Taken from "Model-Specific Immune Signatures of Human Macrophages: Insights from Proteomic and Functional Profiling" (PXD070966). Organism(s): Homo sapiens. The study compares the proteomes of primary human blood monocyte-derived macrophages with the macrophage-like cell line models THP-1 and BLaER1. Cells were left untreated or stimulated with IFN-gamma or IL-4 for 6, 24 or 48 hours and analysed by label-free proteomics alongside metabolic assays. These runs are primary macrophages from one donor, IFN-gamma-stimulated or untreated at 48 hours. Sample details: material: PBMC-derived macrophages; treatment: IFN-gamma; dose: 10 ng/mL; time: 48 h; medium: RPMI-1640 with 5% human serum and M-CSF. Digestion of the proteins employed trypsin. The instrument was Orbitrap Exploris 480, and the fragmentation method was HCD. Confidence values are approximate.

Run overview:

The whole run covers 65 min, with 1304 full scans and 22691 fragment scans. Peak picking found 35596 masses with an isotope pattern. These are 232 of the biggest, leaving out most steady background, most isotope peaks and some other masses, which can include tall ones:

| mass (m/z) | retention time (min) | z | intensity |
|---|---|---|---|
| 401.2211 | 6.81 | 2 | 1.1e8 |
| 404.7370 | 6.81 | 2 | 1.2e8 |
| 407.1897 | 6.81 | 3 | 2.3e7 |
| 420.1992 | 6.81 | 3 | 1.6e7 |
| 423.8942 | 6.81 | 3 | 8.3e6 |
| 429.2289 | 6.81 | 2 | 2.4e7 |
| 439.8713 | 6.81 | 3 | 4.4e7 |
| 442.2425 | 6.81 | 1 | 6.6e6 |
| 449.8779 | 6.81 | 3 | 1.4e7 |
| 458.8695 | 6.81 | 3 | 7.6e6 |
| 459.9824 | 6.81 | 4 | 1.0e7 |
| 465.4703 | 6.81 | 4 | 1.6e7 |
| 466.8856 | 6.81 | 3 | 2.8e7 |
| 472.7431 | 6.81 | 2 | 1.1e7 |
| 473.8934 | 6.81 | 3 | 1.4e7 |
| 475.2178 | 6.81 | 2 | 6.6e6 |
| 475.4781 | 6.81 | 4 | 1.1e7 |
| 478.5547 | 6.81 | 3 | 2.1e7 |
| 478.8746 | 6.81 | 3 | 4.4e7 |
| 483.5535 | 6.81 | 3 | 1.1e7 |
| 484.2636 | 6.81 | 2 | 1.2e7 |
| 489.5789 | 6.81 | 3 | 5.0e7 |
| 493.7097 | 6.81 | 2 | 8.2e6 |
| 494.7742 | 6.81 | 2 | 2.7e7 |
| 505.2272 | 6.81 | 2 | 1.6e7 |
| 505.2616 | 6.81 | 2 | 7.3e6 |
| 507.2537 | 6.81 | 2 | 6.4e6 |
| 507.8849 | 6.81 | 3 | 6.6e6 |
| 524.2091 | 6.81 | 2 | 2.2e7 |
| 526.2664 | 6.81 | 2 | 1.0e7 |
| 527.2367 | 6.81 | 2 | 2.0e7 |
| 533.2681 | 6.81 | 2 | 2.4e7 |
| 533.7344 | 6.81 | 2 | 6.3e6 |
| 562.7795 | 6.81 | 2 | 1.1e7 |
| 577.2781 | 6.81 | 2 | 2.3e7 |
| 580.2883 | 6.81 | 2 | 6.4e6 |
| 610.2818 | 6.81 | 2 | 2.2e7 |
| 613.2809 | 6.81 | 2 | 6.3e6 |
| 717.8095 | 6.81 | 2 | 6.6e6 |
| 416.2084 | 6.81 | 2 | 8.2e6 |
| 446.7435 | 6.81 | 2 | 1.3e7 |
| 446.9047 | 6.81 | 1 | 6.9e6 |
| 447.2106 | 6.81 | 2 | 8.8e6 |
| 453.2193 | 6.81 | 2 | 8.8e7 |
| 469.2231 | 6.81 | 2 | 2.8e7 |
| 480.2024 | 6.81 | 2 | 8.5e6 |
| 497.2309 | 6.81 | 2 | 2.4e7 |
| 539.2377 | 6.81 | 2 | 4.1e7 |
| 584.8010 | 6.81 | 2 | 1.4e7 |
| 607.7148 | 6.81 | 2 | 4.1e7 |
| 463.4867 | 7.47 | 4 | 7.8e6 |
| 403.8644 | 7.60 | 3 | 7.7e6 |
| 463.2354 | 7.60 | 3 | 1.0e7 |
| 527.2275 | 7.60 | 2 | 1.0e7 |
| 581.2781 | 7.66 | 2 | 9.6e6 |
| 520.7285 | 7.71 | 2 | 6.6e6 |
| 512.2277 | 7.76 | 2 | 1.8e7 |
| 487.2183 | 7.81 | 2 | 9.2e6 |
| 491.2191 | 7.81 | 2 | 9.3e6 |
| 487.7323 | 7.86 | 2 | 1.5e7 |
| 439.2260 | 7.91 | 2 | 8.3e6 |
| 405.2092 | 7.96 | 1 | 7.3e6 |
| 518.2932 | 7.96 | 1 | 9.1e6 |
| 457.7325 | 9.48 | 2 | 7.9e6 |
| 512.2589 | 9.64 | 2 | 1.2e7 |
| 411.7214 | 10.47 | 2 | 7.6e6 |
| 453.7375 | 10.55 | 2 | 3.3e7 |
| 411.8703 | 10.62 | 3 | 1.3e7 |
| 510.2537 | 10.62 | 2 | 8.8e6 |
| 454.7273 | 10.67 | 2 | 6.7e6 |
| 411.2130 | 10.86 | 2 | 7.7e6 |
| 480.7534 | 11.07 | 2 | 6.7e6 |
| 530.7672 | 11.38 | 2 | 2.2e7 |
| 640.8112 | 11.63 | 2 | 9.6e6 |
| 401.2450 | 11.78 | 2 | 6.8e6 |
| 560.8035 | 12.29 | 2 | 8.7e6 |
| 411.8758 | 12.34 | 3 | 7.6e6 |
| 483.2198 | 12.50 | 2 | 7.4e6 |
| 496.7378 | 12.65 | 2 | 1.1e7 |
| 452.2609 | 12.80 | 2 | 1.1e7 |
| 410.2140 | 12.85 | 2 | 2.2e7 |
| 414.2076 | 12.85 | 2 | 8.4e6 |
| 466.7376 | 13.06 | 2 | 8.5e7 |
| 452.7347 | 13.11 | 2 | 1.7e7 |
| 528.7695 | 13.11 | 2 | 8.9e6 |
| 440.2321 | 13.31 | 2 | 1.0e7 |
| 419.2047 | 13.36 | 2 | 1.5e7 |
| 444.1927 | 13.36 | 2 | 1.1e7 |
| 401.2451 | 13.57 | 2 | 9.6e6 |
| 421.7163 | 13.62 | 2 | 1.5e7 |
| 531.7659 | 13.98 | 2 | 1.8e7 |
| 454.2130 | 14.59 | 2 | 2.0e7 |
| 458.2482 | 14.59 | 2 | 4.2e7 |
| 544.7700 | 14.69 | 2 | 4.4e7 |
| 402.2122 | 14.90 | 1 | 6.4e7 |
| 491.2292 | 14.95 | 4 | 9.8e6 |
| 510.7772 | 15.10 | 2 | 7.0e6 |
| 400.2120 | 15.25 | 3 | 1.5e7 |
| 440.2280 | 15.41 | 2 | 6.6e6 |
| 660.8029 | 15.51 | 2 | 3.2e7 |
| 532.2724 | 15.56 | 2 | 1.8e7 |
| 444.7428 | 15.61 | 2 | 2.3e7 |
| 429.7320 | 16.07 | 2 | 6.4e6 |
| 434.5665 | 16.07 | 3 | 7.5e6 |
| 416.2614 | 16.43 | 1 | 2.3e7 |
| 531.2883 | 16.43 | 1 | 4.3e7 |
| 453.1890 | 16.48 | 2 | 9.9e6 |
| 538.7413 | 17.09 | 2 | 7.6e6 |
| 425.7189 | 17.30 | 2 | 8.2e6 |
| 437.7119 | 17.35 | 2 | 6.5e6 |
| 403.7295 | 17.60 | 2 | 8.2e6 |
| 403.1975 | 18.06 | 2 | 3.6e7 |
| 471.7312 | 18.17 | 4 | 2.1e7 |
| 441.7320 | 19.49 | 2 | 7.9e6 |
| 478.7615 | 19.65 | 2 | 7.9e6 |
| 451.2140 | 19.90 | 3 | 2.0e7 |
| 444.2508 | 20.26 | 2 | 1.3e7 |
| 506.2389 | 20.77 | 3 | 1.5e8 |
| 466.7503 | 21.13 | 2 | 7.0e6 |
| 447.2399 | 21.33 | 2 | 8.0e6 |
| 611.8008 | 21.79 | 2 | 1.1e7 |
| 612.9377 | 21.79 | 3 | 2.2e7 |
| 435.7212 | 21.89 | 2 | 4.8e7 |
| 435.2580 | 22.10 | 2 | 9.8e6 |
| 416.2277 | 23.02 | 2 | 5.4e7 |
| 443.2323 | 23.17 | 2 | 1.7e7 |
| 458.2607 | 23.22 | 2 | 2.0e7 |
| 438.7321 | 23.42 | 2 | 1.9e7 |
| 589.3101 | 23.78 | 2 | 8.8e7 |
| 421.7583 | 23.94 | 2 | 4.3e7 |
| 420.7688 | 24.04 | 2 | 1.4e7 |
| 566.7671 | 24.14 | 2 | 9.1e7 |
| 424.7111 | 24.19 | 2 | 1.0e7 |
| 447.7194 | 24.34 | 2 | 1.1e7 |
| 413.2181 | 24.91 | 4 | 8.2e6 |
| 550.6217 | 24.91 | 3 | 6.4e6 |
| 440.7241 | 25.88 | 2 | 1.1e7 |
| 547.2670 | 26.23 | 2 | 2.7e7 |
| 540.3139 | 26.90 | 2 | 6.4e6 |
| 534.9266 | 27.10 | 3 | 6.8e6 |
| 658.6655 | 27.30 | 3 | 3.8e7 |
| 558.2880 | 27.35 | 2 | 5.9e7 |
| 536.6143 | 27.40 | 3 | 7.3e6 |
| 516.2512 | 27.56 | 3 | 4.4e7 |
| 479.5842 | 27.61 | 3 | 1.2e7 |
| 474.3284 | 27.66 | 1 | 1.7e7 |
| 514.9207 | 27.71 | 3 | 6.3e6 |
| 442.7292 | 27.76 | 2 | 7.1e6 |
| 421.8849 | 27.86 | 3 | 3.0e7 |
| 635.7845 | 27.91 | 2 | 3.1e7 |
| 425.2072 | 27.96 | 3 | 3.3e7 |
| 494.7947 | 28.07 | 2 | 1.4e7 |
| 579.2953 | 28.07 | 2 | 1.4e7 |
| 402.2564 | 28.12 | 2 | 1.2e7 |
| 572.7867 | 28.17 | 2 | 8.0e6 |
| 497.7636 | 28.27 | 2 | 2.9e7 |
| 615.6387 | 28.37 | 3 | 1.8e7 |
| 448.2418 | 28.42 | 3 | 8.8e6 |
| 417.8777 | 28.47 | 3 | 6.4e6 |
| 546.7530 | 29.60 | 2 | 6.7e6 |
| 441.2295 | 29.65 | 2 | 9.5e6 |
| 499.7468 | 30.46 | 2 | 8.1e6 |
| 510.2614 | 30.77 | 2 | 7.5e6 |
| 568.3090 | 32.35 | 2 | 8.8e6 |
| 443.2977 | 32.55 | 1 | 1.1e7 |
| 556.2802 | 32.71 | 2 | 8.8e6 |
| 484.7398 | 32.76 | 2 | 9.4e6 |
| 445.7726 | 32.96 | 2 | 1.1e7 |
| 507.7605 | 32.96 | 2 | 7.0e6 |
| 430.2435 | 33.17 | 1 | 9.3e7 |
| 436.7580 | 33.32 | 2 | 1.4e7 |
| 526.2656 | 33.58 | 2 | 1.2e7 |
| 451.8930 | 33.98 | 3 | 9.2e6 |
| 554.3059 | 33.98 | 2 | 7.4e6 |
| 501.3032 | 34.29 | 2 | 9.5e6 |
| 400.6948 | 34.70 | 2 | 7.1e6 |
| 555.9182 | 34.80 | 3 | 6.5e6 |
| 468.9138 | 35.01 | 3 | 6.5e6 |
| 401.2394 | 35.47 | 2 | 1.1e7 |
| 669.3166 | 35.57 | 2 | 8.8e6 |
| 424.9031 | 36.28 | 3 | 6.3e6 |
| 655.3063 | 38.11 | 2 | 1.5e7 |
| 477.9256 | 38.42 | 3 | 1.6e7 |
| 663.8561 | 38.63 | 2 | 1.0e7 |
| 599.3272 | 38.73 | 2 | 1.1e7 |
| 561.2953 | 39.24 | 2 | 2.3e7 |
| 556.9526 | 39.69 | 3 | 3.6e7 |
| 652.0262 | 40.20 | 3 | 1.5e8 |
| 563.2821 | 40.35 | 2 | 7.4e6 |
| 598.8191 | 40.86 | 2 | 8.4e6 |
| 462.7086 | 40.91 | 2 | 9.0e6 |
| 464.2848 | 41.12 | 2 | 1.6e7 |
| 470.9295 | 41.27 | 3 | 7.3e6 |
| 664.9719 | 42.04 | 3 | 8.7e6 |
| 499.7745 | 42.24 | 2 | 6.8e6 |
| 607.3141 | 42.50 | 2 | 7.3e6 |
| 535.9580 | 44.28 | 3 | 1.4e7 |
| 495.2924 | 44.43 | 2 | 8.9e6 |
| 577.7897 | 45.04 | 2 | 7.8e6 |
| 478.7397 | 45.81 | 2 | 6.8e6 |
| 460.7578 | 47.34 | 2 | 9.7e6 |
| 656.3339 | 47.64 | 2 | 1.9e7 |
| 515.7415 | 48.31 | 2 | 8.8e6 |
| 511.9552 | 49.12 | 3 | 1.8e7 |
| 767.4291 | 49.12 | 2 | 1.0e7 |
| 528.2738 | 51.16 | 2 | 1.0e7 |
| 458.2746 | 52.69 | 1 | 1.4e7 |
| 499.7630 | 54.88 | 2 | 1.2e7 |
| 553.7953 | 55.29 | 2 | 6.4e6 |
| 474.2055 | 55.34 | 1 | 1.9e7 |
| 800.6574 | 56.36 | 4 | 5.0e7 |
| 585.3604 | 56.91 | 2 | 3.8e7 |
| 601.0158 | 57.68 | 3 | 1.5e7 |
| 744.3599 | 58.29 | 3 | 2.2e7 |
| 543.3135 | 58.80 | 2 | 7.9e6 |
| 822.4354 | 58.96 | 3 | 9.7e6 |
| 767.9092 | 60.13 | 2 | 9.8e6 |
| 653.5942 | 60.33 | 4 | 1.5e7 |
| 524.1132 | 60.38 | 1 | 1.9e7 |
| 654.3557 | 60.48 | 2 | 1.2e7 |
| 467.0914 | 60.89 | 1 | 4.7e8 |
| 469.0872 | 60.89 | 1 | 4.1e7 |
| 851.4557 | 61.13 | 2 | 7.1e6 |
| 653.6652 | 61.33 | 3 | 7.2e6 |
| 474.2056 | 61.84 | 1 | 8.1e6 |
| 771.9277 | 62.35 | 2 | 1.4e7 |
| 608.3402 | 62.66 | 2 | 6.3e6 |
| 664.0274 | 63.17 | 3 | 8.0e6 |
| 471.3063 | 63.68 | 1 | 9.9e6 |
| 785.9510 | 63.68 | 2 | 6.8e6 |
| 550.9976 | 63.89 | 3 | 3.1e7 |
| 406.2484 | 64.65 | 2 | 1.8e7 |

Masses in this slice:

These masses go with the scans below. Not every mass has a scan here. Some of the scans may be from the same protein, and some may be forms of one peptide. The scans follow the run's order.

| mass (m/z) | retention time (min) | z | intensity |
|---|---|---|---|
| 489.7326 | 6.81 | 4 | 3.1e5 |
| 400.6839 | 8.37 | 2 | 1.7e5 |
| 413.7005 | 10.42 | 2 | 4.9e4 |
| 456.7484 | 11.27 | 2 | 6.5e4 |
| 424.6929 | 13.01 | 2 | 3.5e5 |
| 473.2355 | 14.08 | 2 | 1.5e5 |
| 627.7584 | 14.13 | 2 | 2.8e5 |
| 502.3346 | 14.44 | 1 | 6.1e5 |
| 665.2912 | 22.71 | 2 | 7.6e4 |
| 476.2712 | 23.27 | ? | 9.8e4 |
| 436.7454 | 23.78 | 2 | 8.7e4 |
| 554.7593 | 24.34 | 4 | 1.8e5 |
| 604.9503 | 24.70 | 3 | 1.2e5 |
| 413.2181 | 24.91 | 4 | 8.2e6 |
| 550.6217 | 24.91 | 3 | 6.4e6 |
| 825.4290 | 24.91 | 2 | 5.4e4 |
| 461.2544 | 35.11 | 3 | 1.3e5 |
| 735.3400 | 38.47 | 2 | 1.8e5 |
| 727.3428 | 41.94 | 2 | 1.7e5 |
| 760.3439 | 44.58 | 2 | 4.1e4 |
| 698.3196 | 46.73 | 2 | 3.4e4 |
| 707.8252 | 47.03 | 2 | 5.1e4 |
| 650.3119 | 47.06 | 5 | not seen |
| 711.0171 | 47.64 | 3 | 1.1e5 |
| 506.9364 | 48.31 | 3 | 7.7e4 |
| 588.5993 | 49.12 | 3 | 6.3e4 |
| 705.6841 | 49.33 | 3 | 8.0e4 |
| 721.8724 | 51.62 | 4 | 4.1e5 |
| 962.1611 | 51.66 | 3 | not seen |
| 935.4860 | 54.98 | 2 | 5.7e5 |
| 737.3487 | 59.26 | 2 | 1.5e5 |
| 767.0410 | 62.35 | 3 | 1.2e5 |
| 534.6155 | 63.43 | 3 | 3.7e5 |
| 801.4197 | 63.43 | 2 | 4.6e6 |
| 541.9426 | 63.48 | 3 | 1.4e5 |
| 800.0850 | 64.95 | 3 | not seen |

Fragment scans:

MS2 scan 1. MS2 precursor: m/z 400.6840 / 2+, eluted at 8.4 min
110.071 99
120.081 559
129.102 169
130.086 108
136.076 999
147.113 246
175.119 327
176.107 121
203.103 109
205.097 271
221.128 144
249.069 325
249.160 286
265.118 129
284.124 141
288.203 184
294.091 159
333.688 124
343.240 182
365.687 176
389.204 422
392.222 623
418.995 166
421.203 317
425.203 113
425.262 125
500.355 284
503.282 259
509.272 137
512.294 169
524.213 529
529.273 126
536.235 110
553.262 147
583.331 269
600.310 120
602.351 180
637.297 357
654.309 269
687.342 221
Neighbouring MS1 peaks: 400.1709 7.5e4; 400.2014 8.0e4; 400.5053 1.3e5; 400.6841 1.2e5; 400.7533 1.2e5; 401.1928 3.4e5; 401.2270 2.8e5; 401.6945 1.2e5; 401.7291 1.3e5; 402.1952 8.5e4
Best hit: FTC[+57.0215]TSGK
Match probability: 85%
Source protein: Low-density lipoprotein receptor class A domain-containing protein 4 (LDLRAD4, O15165)
Ions assigned:
147.113 y1
392.222 y4
129.102 y1-H2O
130.086 y1-NH3
221.128 a2
120.081 imm F

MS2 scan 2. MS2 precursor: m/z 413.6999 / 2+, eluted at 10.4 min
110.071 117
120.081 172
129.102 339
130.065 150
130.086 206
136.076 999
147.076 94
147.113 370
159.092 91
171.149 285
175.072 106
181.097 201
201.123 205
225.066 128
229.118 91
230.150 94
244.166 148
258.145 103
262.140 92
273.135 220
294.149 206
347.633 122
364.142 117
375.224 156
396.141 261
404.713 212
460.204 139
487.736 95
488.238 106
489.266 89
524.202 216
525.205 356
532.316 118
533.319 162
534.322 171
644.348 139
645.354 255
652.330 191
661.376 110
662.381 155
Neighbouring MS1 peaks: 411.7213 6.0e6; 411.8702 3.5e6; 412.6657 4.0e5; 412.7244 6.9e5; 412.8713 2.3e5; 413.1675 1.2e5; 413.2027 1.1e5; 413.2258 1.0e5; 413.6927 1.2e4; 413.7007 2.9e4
Best hit: SSYNLDK
Match probability: 99%
Source protein: C-C chemokine receptor-like 2 (CCRL2, O00421)
Ions assigned:
147.113 y1
262.140 y2
375.224 y3
489.266 y4
652.330 y5
175.072 b2
129.102 y1-H2O
130.086 y1-NH3
147.076 a2
136.076 imm Y

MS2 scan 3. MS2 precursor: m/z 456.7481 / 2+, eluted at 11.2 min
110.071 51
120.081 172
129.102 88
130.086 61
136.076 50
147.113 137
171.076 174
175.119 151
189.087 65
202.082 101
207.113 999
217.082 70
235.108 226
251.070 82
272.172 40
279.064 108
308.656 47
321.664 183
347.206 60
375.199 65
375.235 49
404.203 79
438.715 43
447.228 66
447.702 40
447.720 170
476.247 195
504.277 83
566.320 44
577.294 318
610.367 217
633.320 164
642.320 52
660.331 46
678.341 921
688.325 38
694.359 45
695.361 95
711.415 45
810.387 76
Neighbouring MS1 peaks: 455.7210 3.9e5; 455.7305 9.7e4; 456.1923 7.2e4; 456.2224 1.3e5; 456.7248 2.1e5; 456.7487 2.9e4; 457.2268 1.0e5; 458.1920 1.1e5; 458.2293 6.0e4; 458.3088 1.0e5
Best hit: SNTPLQPR
Match probability: 90%
Source protein: C-C chemokine receptor-like 2 (CCRL2, O00421)
Ions assigned:
175.119 y1
272.172 y2
610.367 y5
711.415 y6
202.082 b2
347.206 y6-H2O++

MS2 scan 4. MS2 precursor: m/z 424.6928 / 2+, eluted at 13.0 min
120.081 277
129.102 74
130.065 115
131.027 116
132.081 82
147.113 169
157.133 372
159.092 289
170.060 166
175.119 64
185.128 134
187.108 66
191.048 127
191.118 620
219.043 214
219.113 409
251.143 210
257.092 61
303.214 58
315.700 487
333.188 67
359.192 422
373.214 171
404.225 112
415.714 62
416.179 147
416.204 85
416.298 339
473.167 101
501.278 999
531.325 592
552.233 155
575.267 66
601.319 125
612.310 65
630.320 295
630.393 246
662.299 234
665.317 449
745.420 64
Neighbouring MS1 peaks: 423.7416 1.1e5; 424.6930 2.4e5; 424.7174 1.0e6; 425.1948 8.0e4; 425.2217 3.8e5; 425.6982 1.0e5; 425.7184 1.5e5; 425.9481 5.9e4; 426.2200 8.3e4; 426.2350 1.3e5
Best hit: WSTDPDK
Match probability: 90%
Source protein: Tissue alpha-L-fucosidase (FUCA1, P04066)
Ions assigned:
147.113 y1
359.192 y3
575.267 y5
662.299 y6
129.102 y1-H2O
416.179 parent-NH3++
159.092 imm W

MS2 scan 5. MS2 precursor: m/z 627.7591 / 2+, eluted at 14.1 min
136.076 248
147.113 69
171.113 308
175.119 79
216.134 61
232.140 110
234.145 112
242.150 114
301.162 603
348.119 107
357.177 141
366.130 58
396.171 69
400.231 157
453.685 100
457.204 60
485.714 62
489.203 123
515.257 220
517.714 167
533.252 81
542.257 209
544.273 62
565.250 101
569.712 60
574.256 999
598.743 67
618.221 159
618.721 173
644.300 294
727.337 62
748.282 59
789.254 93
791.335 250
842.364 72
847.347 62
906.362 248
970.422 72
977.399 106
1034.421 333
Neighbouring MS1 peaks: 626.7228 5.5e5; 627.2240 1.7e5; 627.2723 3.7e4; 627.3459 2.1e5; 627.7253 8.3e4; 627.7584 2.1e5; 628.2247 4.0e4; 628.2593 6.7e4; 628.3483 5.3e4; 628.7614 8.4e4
Best hit: LGADM[+31.9898]EDVC[+57.0215]GR
Match probability: 40%
Source protein: Apolipoprotein E (APOE, P02649), if the peptide is right
Ions assigned:
175.119 y1
232.140 y2
171.113 b2
242.150 b3
357.177 b4

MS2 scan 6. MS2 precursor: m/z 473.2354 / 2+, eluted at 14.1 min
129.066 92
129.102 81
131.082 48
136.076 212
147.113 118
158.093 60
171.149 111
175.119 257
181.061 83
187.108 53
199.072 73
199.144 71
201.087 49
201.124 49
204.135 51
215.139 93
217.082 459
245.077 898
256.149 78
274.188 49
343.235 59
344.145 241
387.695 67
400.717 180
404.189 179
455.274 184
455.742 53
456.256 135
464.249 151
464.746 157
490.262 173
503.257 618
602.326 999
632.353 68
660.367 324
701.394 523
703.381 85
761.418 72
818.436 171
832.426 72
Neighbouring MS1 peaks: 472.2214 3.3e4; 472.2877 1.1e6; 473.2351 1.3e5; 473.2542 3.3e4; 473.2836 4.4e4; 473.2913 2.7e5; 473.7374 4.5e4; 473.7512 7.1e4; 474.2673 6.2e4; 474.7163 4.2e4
Best hit: DEVVVNDR
Match probability: 99%
Source protein: Tissue alpha-L-fucosidase (FUCA1, P04066)
Ions assigned:
175.119 y1
404.189 y3
503.257 y4
602.326 y5
701.394 y6
245.077 b2
344.145 b3
158.093 y1-NH3
217.082 a2
171.149 int(VV-CO)
199.144 int(VV)
Further peaks fit a co-eluting peptide: GAGTGLSEVR, charge 2, m/z 473.75; its peaks: b2 129.066, y2 274.188, y4 490.262, y6 660.367, y7 761.418, y8 818.436

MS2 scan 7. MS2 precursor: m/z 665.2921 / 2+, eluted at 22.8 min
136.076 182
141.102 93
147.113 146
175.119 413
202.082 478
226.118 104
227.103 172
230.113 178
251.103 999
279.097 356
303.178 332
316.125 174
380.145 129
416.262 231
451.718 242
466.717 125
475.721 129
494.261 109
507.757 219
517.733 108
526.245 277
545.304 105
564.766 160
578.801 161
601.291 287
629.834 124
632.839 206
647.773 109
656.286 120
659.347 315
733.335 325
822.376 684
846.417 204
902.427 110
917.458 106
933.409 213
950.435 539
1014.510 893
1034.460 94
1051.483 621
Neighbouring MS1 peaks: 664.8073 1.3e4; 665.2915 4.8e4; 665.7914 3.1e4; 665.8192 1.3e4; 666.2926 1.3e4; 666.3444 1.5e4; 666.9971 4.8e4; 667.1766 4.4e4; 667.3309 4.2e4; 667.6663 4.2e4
Best hit: DYTQM[+31.9898]NELQR
Match probability: 90%
Source protein: Glutathione peroxidase 1 (GPX1, P07203)
Ions assigned:
175.119 y1
303.178 y2
416.262 y3
545.304 y4
659.347 y5
822.376 y6
950.435 y7
475.721 y7++
1051.483 y8
526.245 y8++
279.097 b2
380.145 b3
933.409 y7-NH3
466.717 y7-H2O++
1034.460 y8-NH3
517.733 y8-NH3++
251.103 a2
656.286 parent-H2O++
230.113 int(TQ)
136.076 imm Y

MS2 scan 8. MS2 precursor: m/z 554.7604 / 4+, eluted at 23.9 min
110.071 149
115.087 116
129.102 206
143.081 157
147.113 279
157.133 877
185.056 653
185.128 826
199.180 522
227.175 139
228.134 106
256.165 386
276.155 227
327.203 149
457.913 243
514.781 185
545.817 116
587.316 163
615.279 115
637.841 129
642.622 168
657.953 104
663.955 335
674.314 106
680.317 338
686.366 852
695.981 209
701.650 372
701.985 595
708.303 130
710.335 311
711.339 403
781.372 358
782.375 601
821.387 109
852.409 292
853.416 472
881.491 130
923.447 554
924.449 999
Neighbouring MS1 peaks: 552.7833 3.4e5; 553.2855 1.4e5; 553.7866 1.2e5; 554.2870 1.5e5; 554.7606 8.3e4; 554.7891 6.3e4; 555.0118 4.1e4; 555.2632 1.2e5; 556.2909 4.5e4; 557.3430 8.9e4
Best hit: LLM[+15.9949]HLEEM[+15.9949]QHTISTDEEK
Match probability: 90%
Source protein: Rho guanine nucleotide exchange factor 1 (ARHGEF1, Q92888)
Ions assigned:
147.113 y1
276.155 y2
708.303 y6
821.387 y7
663.955 y16+++
701.650 y17+++
227.175 b2
129.102 y1-H2O
199.180 a2
110.071 imm H
701.985 y17+++ isotope
Further peaks fit a co-eluting peptide: ALAAAGYDVEK, charge 2, m/z 554.29; its peaks: b2 185.128, b3 256.165, b4 327.203, y6 710.335, y7 781.372, y8 852.409, y9 923.447

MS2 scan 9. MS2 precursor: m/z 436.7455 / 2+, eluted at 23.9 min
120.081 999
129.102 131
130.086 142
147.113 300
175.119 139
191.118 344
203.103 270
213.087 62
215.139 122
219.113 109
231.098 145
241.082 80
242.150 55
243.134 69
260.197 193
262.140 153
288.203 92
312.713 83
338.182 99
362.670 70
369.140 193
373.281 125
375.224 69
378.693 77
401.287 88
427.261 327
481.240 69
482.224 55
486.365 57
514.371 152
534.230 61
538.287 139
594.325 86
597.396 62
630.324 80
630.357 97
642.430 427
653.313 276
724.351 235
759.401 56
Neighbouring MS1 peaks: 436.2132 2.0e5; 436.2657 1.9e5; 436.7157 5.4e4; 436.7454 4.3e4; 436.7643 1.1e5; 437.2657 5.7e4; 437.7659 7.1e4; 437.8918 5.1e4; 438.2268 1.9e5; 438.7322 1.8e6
Best hit: LEALGVDR
Match probability: 90%
Source protein: Coiled-coil domain-containing protein 43 (CCDC43, Q96MW1)
Ions assigned:
175.119 y1
630.357 y6
759.401 y7
243.134 b2
215.139 a2

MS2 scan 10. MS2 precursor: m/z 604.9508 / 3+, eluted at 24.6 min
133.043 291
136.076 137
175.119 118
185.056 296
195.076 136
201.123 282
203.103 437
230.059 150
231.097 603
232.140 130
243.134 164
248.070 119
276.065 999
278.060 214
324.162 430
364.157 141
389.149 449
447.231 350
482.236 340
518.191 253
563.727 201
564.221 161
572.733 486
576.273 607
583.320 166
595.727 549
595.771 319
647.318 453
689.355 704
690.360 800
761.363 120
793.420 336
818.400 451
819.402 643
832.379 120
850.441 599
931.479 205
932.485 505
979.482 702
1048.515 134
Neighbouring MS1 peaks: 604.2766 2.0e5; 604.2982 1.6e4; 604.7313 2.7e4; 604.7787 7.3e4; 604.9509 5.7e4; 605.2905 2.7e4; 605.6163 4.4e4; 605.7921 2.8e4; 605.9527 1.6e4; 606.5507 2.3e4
Best hit: NPEISHM[+15.9949]LNNPDIM[+15.9949]R
Match probability: 60%
Source protein: Ubiquilin-1 (UBQLN1, Q9UMX0), if the peptide is right
Ions assigned:
175.119 y1
647.318 y5
324.162 y5++
761.363 y6
583.320 y5-CH4SO
195.076 b2-NH3
Further peaks fit a co-eluting peptide: C[+57.0215]DLELETNGR, charge 2, m/z 603.78; its peaks: y2 232.140, b2 276.065, b3 389.149, y4 447.231, b4 518.191, y5 576.273, y6 689.355, y7 818.400, y8 931.479

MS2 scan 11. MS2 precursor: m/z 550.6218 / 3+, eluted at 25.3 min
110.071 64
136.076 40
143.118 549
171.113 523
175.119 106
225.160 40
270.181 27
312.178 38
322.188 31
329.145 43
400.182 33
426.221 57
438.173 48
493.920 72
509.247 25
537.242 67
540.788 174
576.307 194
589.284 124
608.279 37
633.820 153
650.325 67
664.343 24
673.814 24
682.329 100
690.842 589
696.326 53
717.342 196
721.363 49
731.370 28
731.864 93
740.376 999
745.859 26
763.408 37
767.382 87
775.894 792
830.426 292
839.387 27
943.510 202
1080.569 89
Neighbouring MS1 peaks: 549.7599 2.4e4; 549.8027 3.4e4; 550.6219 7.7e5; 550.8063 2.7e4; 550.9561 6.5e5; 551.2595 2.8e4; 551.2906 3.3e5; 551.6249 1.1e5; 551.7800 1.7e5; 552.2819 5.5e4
Best hit: VAVNDAHLLQYNHR
Match probability: 99%
Source protein: Galectin-3 (LGALS3, P17931)
Ions assigned:
175.119 y1
312.178 y2
426.221 y3
589.284 y4
717.342 y5
830.426 y6
943.510 y7
1080.569 y8
540.788 y8++
576.307 y9++
633.820 y10++
690.842 y11++
740.376 y12++
493.920 y12+++
775.894 y13++
171.113 b2
270.181 b3
682.329 y11-NH3++
731.370 y12-H2O++
731.864 y12-NH3++
767.382 y13-NH3++
143.118 a2
322.188 int(AHL)
329.145 int(VND)
400.182 int(AVND)
438.173 int(NDAH)
110.071 imm H
136.076 imm Y

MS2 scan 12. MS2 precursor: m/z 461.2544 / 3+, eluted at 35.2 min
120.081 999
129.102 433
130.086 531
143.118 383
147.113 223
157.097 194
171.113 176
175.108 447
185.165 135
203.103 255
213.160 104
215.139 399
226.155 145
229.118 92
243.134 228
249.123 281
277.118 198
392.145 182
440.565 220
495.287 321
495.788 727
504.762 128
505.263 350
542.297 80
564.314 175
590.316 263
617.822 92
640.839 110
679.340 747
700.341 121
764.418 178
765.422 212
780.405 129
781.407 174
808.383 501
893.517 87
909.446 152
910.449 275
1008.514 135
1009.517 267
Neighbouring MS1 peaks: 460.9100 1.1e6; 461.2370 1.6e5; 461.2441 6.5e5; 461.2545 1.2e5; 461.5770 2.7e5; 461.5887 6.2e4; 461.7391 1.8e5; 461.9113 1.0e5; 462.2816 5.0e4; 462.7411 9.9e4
Best hit: IQVLVEPDH[+57.0215]FK
Match probability: 35%
Source protein: Galectin-3 (LGALS3, P17931), if the peptide is right
Ions assigned:
147.113 y1
700.341 y5
129.102 y1-H2O
130.086 y1-NH3
910.449 y7-H2O
120.081 imm F

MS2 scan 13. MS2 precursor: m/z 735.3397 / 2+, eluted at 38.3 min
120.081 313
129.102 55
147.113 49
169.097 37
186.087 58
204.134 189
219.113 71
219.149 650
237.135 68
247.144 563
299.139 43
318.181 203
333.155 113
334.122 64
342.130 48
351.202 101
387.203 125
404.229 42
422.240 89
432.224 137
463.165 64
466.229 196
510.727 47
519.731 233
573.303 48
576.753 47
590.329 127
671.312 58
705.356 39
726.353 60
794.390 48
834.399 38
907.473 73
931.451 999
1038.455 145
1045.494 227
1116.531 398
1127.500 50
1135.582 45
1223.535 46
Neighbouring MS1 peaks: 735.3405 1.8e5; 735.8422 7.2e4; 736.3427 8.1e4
Best hit: VFANP[+15.9949]EDC[+57.0215]VAFGK
Match probability: 70%
Source protein: Microsomal glutathione S-transferase 1 (MGST1, P10620), if the peptide is right
Ions assigned:
147.113 y1
204.134 y2
351.202 y3
422.240 y4
1038.455 y9
519.731 y9++
576.753 y10++
1223.535 y11
247.144 b2
318.181 b3
432.224 b4
129.102 y1-H2O
404.229 y4-H2O
510.727 y9-H2O++
219.149 a2
186.087 int(AN)
219.113 int(FA)
333.155 int(FAN)
120.081 imm F

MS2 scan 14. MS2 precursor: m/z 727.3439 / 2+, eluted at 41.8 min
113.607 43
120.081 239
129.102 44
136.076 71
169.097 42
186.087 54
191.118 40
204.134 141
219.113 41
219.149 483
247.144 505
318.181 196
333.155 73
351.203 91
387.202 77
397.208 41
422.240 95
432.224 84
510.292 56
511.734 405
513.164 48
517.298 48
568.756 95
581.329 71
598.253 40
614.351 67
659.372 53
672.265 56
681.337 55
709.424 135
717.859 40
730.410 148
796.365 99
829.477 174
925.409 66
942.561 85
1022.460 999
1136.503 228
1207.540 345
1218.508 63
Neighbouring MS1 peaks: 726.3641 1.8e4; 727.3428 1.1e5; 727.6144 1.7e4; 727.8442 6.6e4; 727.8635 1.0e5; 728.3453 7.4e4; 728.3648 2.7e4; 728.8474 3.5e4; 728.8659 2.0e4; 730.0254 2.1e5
Best hit: VFANPEDC[+57.0215]VAFGK
Match probability: 99%
Source protein: Microsomal glutathione S-transferase 1 (MGST1, P10620)
Ions assigned:
204.134 y2
351.203 y3
422.240 y4
681.337 y6
796.365 y7
925.409 y8
1022.460 y9
511.734 y9++
1136.503 y10
568.756 y10++
1207.540 y11
247.144 b2
318.181 b3
432.224 b4
129.102 y1-H2O
219.149 a2
186.087 int(AN)
191.118 int(FA-CO)
219.113 int(FA)
333.155 int(FAN)
672.265 int(PEDC[+57.0215]VA)
120.081 imm F
Further peaks fit a co-eluting peptide: YSDM[+15.9949]IVAAIQAEK, charge 2, m/z 727.86; its peaks: b4 513.164, y6 659.372, y7 730.410, y8 829.477, y9 942.561

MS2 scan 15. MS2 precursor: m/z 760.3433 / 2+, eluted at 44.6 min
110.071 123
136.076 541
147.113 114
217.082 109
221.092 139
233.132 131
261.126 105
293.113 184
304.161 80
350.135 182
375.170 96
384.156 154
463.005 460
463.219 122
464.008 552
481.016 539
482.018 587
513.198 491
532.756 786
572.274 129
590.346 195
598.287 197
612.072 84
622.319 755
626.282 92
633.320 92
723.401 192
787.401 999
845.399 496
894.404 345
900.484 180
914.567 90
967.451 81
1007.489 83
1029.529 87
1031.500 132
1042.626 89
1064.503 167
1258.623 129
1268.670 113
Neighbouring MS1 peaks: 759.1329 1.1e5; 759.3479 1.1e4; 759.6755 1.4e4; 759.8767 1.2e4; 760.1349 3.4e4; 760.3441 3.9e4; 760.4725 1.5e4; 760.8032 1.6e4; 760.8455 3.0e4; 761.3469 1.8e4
Best hit: YGYEIPVDM[+31.9898]LC[+57.0215]K
Match probability: 40%
Source protein: Proteasome subunit alpha type-6 (PSMA6, P60900), if the peptide is right
Ions assigned:
147.113 y1
894.404 y7
1007.489 y8
221.092 b2
384.156 b3
513.198 b4
626.282 b5
598.287 a5
136.076 imm Y

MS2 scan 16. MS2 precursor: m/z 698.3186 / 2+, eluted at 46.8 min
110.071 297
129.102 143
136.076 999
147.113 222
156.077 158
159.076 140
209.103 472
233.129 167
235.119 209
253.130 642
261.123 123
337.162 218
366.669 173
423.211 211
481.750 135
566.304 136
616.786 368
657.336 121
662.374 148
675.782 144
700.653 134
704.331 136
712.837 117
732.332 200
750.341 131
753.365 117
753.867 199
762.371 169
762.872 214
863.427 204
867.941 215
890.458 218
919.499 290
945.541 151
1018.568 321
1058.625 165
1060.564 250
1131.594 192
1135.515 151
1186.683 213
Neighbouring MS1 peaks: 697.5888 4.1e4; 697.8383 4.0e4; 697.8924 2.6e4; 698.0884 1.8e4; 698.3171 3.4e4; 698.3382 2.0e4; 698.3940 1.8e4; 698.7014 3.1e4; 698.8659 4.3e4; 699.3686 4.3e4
Best hit: YPYM[+15.9949]VEWYTK
Match probability: 90%
Source protein: Cytosolic 5'-nucleotidase 3A (NT5C3A, Q9H0P0)
Ions assigned:
147.113 y1
1135.515 y8
616.786 y9++
261.123 b2
129.102 y1-H2O
233.129 a2
136.076 imm Y
Further peaks fit a co-eluting peptide: AHQLWLSVEALK, charge 2, m/z 697.89; its peaks: b2 209.103, b3 337.162, y8 945.541, y9 1058.625, y10 1186.683

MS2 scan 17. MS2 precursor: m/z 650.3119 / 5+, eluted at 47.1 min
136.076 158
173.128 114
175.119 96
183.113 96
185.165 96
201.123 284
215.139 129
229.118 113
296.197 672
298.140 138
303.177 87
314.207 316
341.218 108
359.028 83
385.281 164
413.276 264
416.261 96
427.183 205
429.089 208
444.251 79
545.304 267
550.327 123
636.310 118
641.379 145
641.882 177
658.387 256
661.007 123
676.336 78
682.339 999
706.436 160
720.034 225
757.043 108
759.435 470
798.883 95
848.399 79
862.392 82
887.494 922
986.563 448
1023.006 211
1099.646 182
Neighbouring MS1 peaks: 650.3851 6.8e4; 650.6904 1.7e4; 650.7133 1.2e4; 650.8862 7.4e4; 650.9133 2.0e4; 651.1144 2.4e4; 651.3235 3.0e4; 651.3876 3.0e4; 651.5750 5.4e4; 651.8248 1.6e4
Best hit: not identified

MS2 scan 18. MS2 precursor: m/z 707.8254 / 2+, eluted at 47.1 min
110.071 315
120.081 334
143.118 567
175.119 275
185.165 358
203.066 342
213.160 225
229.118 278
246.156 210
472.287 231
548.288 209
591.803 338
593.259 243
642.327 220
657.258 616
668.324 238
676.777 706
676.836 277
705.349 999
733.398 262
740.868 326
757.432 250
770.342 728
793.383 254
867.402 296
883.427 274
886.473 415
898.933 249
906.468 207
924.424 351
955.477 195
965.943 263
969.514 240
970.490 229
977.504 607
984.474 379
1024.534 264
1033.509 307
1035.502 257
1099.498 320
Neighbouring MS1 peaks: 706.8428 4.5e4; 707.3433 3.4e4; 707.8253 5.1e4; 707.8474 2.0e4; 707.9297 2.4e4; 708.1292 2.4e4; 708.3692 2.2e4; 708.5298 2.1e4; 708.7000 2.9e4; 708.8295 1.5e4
Best hit: SDLDTLLSM[+15.9949]EM[+15.9949]K
Match probability: 99%
Source protein: Engulfment and cell motility protein 2 (ELMO2, Q96JJ3)
Ions assigned:
657.258 y5
770.342 y6
883.427 y7
984.474 y8
1099.498 y9
203.066 b2
593.259 y5-CH4SO
1035.502 y9-CH4SO

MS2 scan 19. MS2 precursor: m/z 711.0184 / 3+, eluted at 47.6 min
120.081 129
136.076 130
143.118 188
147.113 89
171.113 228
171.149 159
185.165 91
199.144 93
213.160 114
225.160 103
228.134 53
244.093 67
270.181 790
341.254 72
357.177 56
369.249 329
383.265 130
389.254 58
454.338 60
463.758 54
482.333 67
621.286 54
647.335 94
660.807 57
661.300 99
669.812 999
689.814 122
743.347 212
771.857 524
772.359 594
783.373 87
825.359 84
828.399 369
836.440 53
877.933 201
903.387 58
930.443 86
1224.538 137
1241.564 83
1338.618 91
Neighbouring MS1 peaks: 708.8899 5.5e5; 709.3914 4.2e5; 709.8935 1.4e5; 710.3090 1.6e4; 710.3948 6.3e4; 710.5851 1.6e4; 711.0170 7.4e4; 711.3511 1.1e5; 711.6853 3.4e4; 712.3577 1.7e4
Best hit: GLVVLGFP[+15.9949]C[+57.0215]NQFGHQENAK
Match probability: 35%
Source protein: Glutathione peroxidase 1 (GPX1, P07203), if the peptide is right
Ions assigned:
147.113 y1
783.373 y7
930.443 y8
825.359 y14++
171.113 b2
270.181 b3
369.249 b4
482.333 b5
143.118 a2
341.254 a4
454.338 a5
120.081 imm F

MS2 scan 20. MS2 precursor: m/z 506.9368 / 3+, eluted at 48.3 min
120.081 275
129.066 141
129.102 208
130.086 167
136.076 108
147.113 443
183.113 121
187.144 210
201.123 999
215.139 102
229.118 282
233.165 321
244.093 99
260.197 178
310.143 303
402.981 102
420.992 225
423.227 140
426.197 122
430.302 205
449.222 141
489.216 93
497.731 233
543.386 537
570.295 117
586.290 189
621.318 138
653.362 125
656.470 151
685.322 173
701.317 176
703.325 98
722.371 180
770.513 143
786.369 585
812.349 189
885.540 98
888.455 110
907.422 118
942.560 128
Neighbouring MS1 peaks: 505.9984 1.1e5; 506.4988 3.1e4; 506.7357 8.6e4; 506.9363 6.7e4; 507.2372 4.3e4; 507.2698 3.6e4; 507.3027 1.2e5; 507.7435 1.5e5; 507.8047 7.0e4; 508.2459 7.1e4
Best hit: IFQEIAQELYHK
Match probability: 60%
Source protein: Immunoglobulin superfamily member 6 (IGSF6, O95976), if the peptide is right
Ions assigned:
147.113 y1
888.455 y7
129.102 y1-H2O
130.086 y1-NH3
621.318 y10-NH3++
233.165 a2
120.081 imm F
136.076 imm Y
Further peaks fit a co-eluting peptide: AGDNILAVLK, charge 2, m/z 507.30; its peaks: b2 129.066, b3 244.093, y2 260.197, y4 430.302, y5 543.386, y6 656.470, y7 770.513, y8 885.540, y9 942.560

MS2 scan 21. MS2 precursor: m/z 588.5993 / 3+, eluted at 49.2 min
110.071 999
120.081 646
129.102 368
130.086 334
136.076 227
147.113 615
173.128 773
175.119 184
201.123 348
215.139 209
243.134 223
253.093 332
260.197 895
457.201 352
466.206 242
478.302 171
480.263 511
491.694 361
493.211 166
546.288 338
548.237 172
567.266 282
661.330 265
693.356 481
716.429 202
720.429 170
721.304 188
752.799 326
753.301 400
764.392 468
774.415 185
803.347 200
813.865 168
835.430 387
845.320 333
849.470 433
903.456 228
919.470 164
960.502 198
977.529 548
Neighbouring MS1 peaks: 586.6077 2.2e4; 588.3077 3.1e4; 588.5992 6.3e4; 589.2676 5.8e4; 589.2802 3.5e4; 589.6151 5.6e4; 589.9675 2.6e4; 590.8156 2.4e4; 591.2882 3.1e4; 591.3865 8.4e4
Best hit: HDWNYEHLFM[+15.9949]DIK
Match probability: 99%
Source protein: E3 ubiquitin-protein ligase RNF213 (RNF213, Q63HN8)
Ions assigned:
147.113 y1
260.197 y2
919.470 y7
813.865 y12++
253.093 b2
845.320 b6
491.694 b7++
548.237 b8++
752.799 b11++
129.102 y1-H2O
130.086 y1-NH3
567.266 parent-CH4SO+++
110.071 imm H
120.081 imm F
136.076 imm Y
753.301 b11++ isotope
Further peaks fit a co-eluting peptide: QQDHFFQAAFLEER, charge 3, m/z 589.28; its peaks: y1 175.119, y4 546.288, y5 693.356, y6 764.392, b6 803.347, y7 835.430

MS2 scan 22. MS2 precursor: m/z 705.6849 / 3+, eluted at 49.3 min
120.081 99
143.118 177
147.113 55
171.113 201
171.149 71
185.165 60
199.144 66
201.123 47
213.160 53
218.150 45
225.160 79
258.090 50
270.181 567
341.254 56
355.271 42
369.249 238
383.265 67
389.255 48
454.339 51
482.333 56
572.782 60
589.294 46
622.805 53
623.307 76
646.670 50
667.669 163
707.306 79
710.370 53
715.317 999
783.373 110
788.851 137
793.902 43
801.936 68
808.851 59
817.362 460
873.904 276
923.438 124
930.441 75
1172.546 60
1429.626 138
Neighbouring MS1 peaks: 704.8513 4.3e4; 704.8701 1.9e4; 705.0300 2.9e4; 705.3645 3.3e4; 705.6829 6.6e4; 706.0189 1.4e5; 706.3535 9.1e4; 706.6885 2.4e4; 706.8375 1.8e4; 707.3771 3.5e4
Best hit: GLVVLGFPC[+57.0215]NQFGHQENAK
Match probability: 99%
Source protein: Glutathione peroxidase 1 (GPX1, P07203)
Ions assigned:
147.113 y1
218.150 y2
589.294 y5
783.373 y7
930.441 y8
1172.546 y10
1429.626 y12
715.317 y12++
788.851 y13++
817.362 y14++
873.904 y15++
923.438 y16++
171.113 b2
270.181 b3
369.249 b4
482.333 b5
201.123 y2-NH3
808.851 y14-NH3++
143.118 a2
341.254 a4
454.339 a5
171.149 int(VV-CO)
185.165 int(LV-CO)
199.144 int(VV)
213.160 int(LV)
258.090 int(PC[+57.0215])
120.081 imm F

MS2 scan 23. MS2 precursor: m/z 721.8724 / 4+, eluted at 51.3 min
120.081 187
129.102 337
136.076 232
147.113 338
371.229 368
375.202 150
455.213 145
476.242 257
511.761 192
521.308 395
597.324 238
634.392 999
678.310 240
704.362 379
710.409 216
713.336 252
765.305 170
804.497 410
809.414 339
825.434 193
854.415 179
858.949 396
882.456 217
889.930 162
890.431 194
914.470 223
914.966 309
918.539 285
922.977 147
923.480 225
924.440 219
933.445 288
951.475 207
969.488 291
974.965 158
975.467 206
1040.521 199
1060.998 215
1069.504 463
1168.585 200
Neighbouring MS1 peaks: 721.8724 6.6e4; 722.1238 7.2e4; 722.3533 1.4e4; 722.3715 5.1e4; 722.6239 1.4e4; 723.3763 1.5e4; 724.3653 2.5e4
Best hit: KIEPELDGSAQVTSHDASTNGLINFIK
Match probability: 99%
Source protein: Glucose-6-phosphate isomerase (GPI, P06744)
Ions assigned:
147.113 y1
521.308 y4
634.392 y5
804.497 y7
918.539 y8
809.414 y15++
858.949 y16++
922.977 y17++
371.229 b3
597.324 b5
710.409 b6
825.434 b7
882.456 b8
969.488 b9
1040.521 b10
1168.585 b11
854.415 b16++
889.930 b17++
933.445 b18++
1069.504 b21++
713.336 b21+++
129.102 y1-H2O
914.470 y17-NH3++
951.475 b9-H2O
476.242 b9-H2O++
511.761 b10-H2O++
924.440 b18-H2O++
974.965 b19-H2O++
1060.998 b21-NH3++
375.202 int(INF)
455.213 int(PELD)
120.081 imm F
890.431 b17++ isotope
914.966 y17-NH3++ isotope
923.480 y17++ isotope
975.467 b19-H2O++ isotope

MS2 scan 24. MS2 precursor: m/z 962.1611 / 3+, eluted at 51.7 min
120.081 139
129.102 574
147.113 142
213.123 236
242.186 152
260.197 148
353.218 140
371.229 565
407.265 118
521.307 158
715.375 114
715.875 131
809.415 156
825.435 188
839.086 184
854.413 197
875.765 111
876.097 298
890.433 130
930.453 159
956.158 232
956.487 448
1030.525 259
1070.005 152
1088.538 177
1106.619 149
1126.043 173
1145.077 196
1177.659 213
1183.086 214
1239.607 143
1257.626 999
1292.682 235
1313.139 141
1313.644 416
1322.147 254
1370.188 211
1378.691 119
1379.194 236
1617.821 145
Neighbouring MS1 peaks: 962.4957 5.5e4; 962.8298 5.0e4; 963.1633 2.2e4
The same neutral mass as scan 23, in a different charge state and at about the same time. Shared peaks include that scan's b3, b7, b16++, y1, y4 and y15++.
Best hit: KIEPELDGSAQVTSHDASTNGLINFIK
Match probability: 99%
Source protein: Glucose-6-phosphate isomerase (GPI, P06744)
Ions assigned:
147.113 y1
260.197 y2
407.265 y3
521.307 y4
1106.619 y10
1177.659 y11
1292.682 y12
715.375 y13++
1617.821 y15
809.415 y15++
1030.525 y20++
1257.626 y24++
1322.147 y25++
1378.691 y26++
242.186 b2
371.229 b3
825.435 b7
854.413 b16++
1126.043 b22++
1239.607 b24++
1313.139 b25++
129.102 y1-H2O
1313.644 y25-NH3++
1370.188 y26-NH3++
353.218 b3-H2O
956.158 parent-H2O+++
956.487 parent-NH3+++
120.081 imm F
715.875 y13++ isotope
1379.194 y26++ isotope

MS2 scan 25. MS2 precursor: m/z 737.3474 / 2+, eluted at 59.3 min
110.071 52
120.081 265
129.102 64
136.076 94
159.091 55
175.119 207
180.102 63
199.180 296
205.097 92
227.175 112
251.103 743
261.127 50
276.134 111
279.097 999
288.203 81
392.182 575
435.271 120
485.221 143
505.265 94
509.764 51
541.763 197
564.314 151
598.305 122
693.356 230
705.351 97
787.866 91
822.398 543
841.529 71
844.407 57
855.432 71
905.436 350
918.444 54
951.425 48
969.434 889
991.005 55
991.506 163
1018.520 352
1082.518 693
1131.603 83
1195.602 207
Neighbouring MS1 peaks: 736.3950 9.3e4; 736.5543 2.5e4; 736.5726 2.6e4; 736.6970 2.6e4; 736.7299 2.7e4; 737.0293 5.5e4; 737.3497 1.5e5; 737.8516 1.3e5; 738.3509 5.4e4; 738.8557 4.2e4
Best hit: DYLLM[+15.9949]EEEFIR
Match probability: 99%
Source protein: 26S proteasome regulatory subunit 4 (PSMC1, P62191)
Ions assigned:
175.119 y1
288.203 y2
435.271 y3
564.314 y4
693.356 y5
822.398 y6
969.434 y7
485.221 y7++
1082.518 y8
541.763 y8++
1195.602 y9
598.305 y9++
279.097 b2
392.182 b3
505.265 b4
905.436 y7-CH4SO
951.425 y7-H2O
1018.520 y8-CH4SO
509.764 y8-CH4SO++
1131.603 y9-CH4SO
251.103 a2
705.351 parent-CH4SO++
199.180 int(LL-CO)
227.175 int(LL)
261.127 int(LM[+15.9949])
120.081 imm F
136.076 imm Y

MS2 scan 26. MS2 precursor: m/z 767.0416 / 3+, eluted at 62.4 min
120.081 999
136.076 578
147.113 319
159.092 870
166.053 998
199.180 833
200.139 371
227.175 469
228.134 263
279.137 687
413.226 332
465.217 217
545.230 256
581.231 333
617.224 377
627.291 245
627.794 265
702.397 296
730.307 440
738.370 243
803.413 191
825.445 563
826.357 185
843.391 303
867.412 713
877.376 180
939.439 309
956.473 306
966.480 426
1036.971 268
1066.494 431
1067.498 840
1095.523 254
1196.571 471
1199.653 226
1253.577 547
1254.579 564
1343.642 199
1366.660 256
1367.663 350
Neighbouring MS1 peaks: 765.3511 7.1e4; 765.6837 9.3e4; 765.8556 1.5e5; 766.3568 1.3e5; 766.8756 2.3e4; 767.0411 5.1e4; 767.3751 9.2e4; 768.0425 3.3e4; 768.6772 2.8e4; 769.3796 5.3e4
Best hit: LIPEM[+15.9949]DQIFTEVEM[+15.9949]TTLEK
Match probability: 99%
Source protein: Hypoxia up-regulated protein 1 (HYOU1, Q9Y4L1)
Ions assigned:
147.113 y1
738.370 y6
867.412 y7
966.480 y8
1095.523 y9
1196.571 y10
1343.642 y11
1036.971 y17++
227.175 b2
843.391 b7
956.473 b8
803.413 y7-CH4SO
826.357 b7-NH3
199.180 a2
617.224 int(PEM[+15.9949]DQ)
730.307 int(PEM[+15.9949]DQI)
120.081 imm F

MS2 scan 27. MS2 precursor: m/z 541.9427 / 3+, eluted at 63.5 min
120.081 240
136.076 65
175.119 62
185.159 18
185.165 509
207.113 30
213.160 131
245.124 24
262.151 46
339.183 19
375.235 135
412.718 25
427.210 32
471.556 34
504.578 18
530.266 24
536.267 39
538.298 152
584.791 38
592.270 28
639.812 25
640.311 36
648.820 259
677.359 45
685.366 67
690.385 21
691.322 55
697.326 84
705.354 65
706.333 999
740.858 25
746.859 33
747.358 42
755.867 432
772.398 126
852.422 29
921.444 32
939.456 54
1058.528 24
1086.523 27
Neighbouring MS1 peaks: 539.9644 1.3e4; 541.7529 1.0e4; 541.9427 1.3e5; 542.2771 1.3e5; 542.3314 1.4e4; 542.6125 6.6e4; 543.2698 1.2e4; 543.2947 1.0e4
Best hit: unknown

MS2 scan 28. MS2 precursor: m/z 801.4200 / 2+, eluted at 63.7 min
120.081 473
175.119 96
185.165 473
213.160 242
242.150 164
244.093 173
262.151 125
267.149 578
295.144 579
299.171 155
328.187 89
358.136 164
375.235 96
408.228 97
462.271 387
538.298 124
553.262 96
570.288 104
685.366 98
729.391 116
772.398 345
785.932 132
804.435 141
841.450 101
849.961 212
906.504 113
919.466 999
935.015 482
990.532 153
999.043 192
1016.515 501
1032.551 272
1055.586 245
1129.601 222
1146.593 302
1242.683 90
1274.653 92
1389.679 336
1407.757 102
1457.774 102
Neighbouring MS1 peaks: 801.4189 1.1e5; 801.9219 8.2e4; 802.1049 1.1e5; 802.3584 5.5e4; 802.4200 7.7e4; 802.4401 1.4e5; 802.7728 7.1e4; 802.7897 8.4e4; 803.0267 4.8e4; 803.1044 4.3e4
Best hit: LVDQNIFSFYLSR
Match probability: 99%
Source protein: Cathepsin D (CTSD, P07339)
Ions assigned:
175.119 y1
262.151 y2
375.235 y3
538.298 y4
685.366 y5
772.398 y6
919.466 y7
1032.551 y8
1146.593 y9
1274.653 y10
1389.679 y11
213.160 b2
328.187 b3
570.288 b5
553.262 b5-NH3
185.165 a2
244.093 int(DQ)
358.136 int(DQN)
120.081 imm F

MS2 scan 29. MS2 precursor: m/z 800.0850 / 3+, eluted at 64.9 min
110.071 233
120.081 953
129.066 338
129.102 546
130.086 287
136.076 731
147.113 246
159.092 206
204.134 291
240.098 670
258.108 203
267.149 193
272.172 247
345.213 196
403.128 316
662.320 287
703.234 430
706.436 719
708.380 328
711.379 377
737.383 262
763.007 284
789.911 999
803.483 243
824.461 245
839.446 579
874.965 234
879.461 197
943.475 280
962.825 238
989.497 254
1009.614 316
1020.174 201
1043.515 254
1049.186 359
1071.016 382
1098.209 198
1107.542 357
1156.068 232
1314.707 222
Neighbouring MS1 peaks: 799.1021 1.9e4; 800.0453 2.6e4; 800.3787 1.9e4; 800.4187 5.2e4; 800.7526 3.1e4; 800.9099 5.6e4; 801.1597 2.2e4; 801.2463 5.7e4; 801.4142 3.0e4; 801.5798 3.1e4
Best hit: NGQGFILVYSLVNQQSFQDIK
Match probability: 60%
Source protein: Ras-related protein Rap-2b (RAP2B, P61225) (or a close relative), if the peptide is right
Ions assigned:
147.113 y1
737.383 y6
1107.542 y9
129.102 y1-H2O
130.086 y1-NH3
120.081 imm F
136.076 imm Y

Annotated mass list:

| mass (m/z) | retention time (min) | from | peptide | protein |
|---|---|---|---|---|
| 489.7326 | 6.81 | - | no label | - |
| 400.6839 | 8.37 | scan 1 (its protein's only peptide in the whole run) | FTC[+57.0215]TSGK | LDLRAD4 (rests on one peptide) |
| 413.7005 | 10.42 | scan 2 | SSYNLDK | CCRL2 |
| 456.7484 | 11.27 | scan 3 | SNTPLQPR | CCRL2 |
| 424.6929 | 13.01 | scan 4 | WSTDPDK | FUCA1 |
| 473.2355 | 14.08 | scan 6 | DEVVVNDR | FUCA1 |
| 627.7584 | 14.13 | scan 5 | LGADM[+31.9898]EDVC[+57.0215]GR (only a guess) | APOE, if the peptide is right |
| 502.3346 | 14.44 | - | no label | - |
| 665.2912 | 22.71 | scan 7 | DYTQM[+31.9898]NELQR | GPX1 |
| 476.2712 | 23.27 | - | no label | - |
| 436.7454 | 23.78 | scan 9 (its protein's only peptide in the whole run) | LEALGVDR | CCDC43 (rests on one peptide) |
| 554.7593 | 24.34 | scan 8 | LLM[+15.9949]HLEEM[+15.9949]QHTISTDEEK | ARHGEF1 |
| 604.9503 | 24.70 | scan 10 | NPEISHM[+15.9949]LNNPDIM[+15.9949]R (uncertain) | UBQLN1, if the peptide is right |
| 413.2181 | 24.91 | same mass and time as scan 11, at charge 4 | VAVNDAHLLQYNHR | LGALS3 |
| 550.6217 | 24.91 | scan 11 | VAVNDAHLLQYNHR | LGALS3 |
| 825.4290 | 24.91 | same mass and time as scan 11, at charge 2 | VAVNDAHLLQYNHR | LGALS3 |
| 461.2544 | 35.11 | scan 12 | IQVLVEPDH[+57.0215]FK (only a guess) | LGALS3, if the peptide is right |
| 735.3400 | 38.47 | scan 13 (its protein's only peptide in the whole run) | VFANP[+15.9949]EDC[+57.0215]VAFGK (uncertain) | MGST1, if the peptide is right (rests on one peptide) |
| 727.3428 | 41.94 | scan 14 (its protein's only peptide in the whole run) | VFANPEDC[+57.0215]VAFGK | MGST1 (rests on one peptide) |
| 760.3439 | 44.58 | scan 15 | YGYEIPVDM[+31.9898]LC[+57.0215]K (only a guess) | PSMA6, if the peptide is right |
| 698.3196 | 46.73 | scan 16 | YPYM[+15.9949]VEWYTK | NT5C3A |
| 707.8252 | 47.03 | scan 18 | SDLDTLLSM[+15.9949]EM[+15.9949]K | ELMO2 |
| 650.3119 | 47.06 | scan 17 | no label | - |
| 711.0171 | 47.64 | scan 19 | GLVVLGFP[+15.9949]C[+57.0215]NQFGHQENAK (only a guess) | GPX1, if the peptide is right |
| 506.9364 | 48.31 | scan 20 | IFQEIAQELYHK (uncertain) | IGSF6, if the peptide is right |
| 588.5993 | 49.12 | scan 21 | HDWNYEHLFM[+15.9949]DIK | RNF213 |
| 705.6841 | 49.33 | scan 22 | GLVVLGFPC[+57.0215]NQFGHQENAK | GPX1 |
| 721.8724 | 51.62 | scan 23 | KIEPELDGSAQVTSHDASTNGLINFIK | GPI |
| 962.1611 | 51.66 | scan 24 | KIEPELDGSAQVTSHDASTNGLINFIK | GPI |
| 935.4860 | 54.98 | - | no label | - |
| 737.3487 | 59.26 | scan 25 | DYLLM[+15.9949]EEEFIR | PSMC1 |
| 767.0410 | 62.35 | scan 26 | LIPEM[+15.9949]DQIFTEVEM[+15.9949]TTLEK | HYOU1 |
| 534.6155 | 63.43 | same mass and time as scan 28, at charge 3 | LVDQNIFSFYLSR | CTSD |
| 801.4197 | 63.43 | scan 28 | LVDQNIFSFYLSR | CTSD |
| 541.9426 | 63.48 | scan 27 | no label | - |
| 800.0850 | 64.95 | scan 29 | NGQGFILVYSLVNQQSFQDIK (uncertain) | RAP2B (or a close relative), if the peptide is right |

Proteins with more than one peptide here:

- Scans 2 and 3: 2 peptides of C-C chemokine receptor-like 2 (CCRL2, O00421). These scans cover residues 274-280 and 319-326 of its 344 residues.
- Scans 4 and 6: 2 peptides of Tissue alpha-L-fucosidase (FUCA1, P04066). These scans cover residues 257-264 and 432-438 of its 466 residues.
- Scans 7 and 22: 2 peptides of Glutathione peroxidase 1 (GPX1, P07203). These scans cover residues 55-64 and 70-88 of its 203 residues. Scan 19 may belong here too.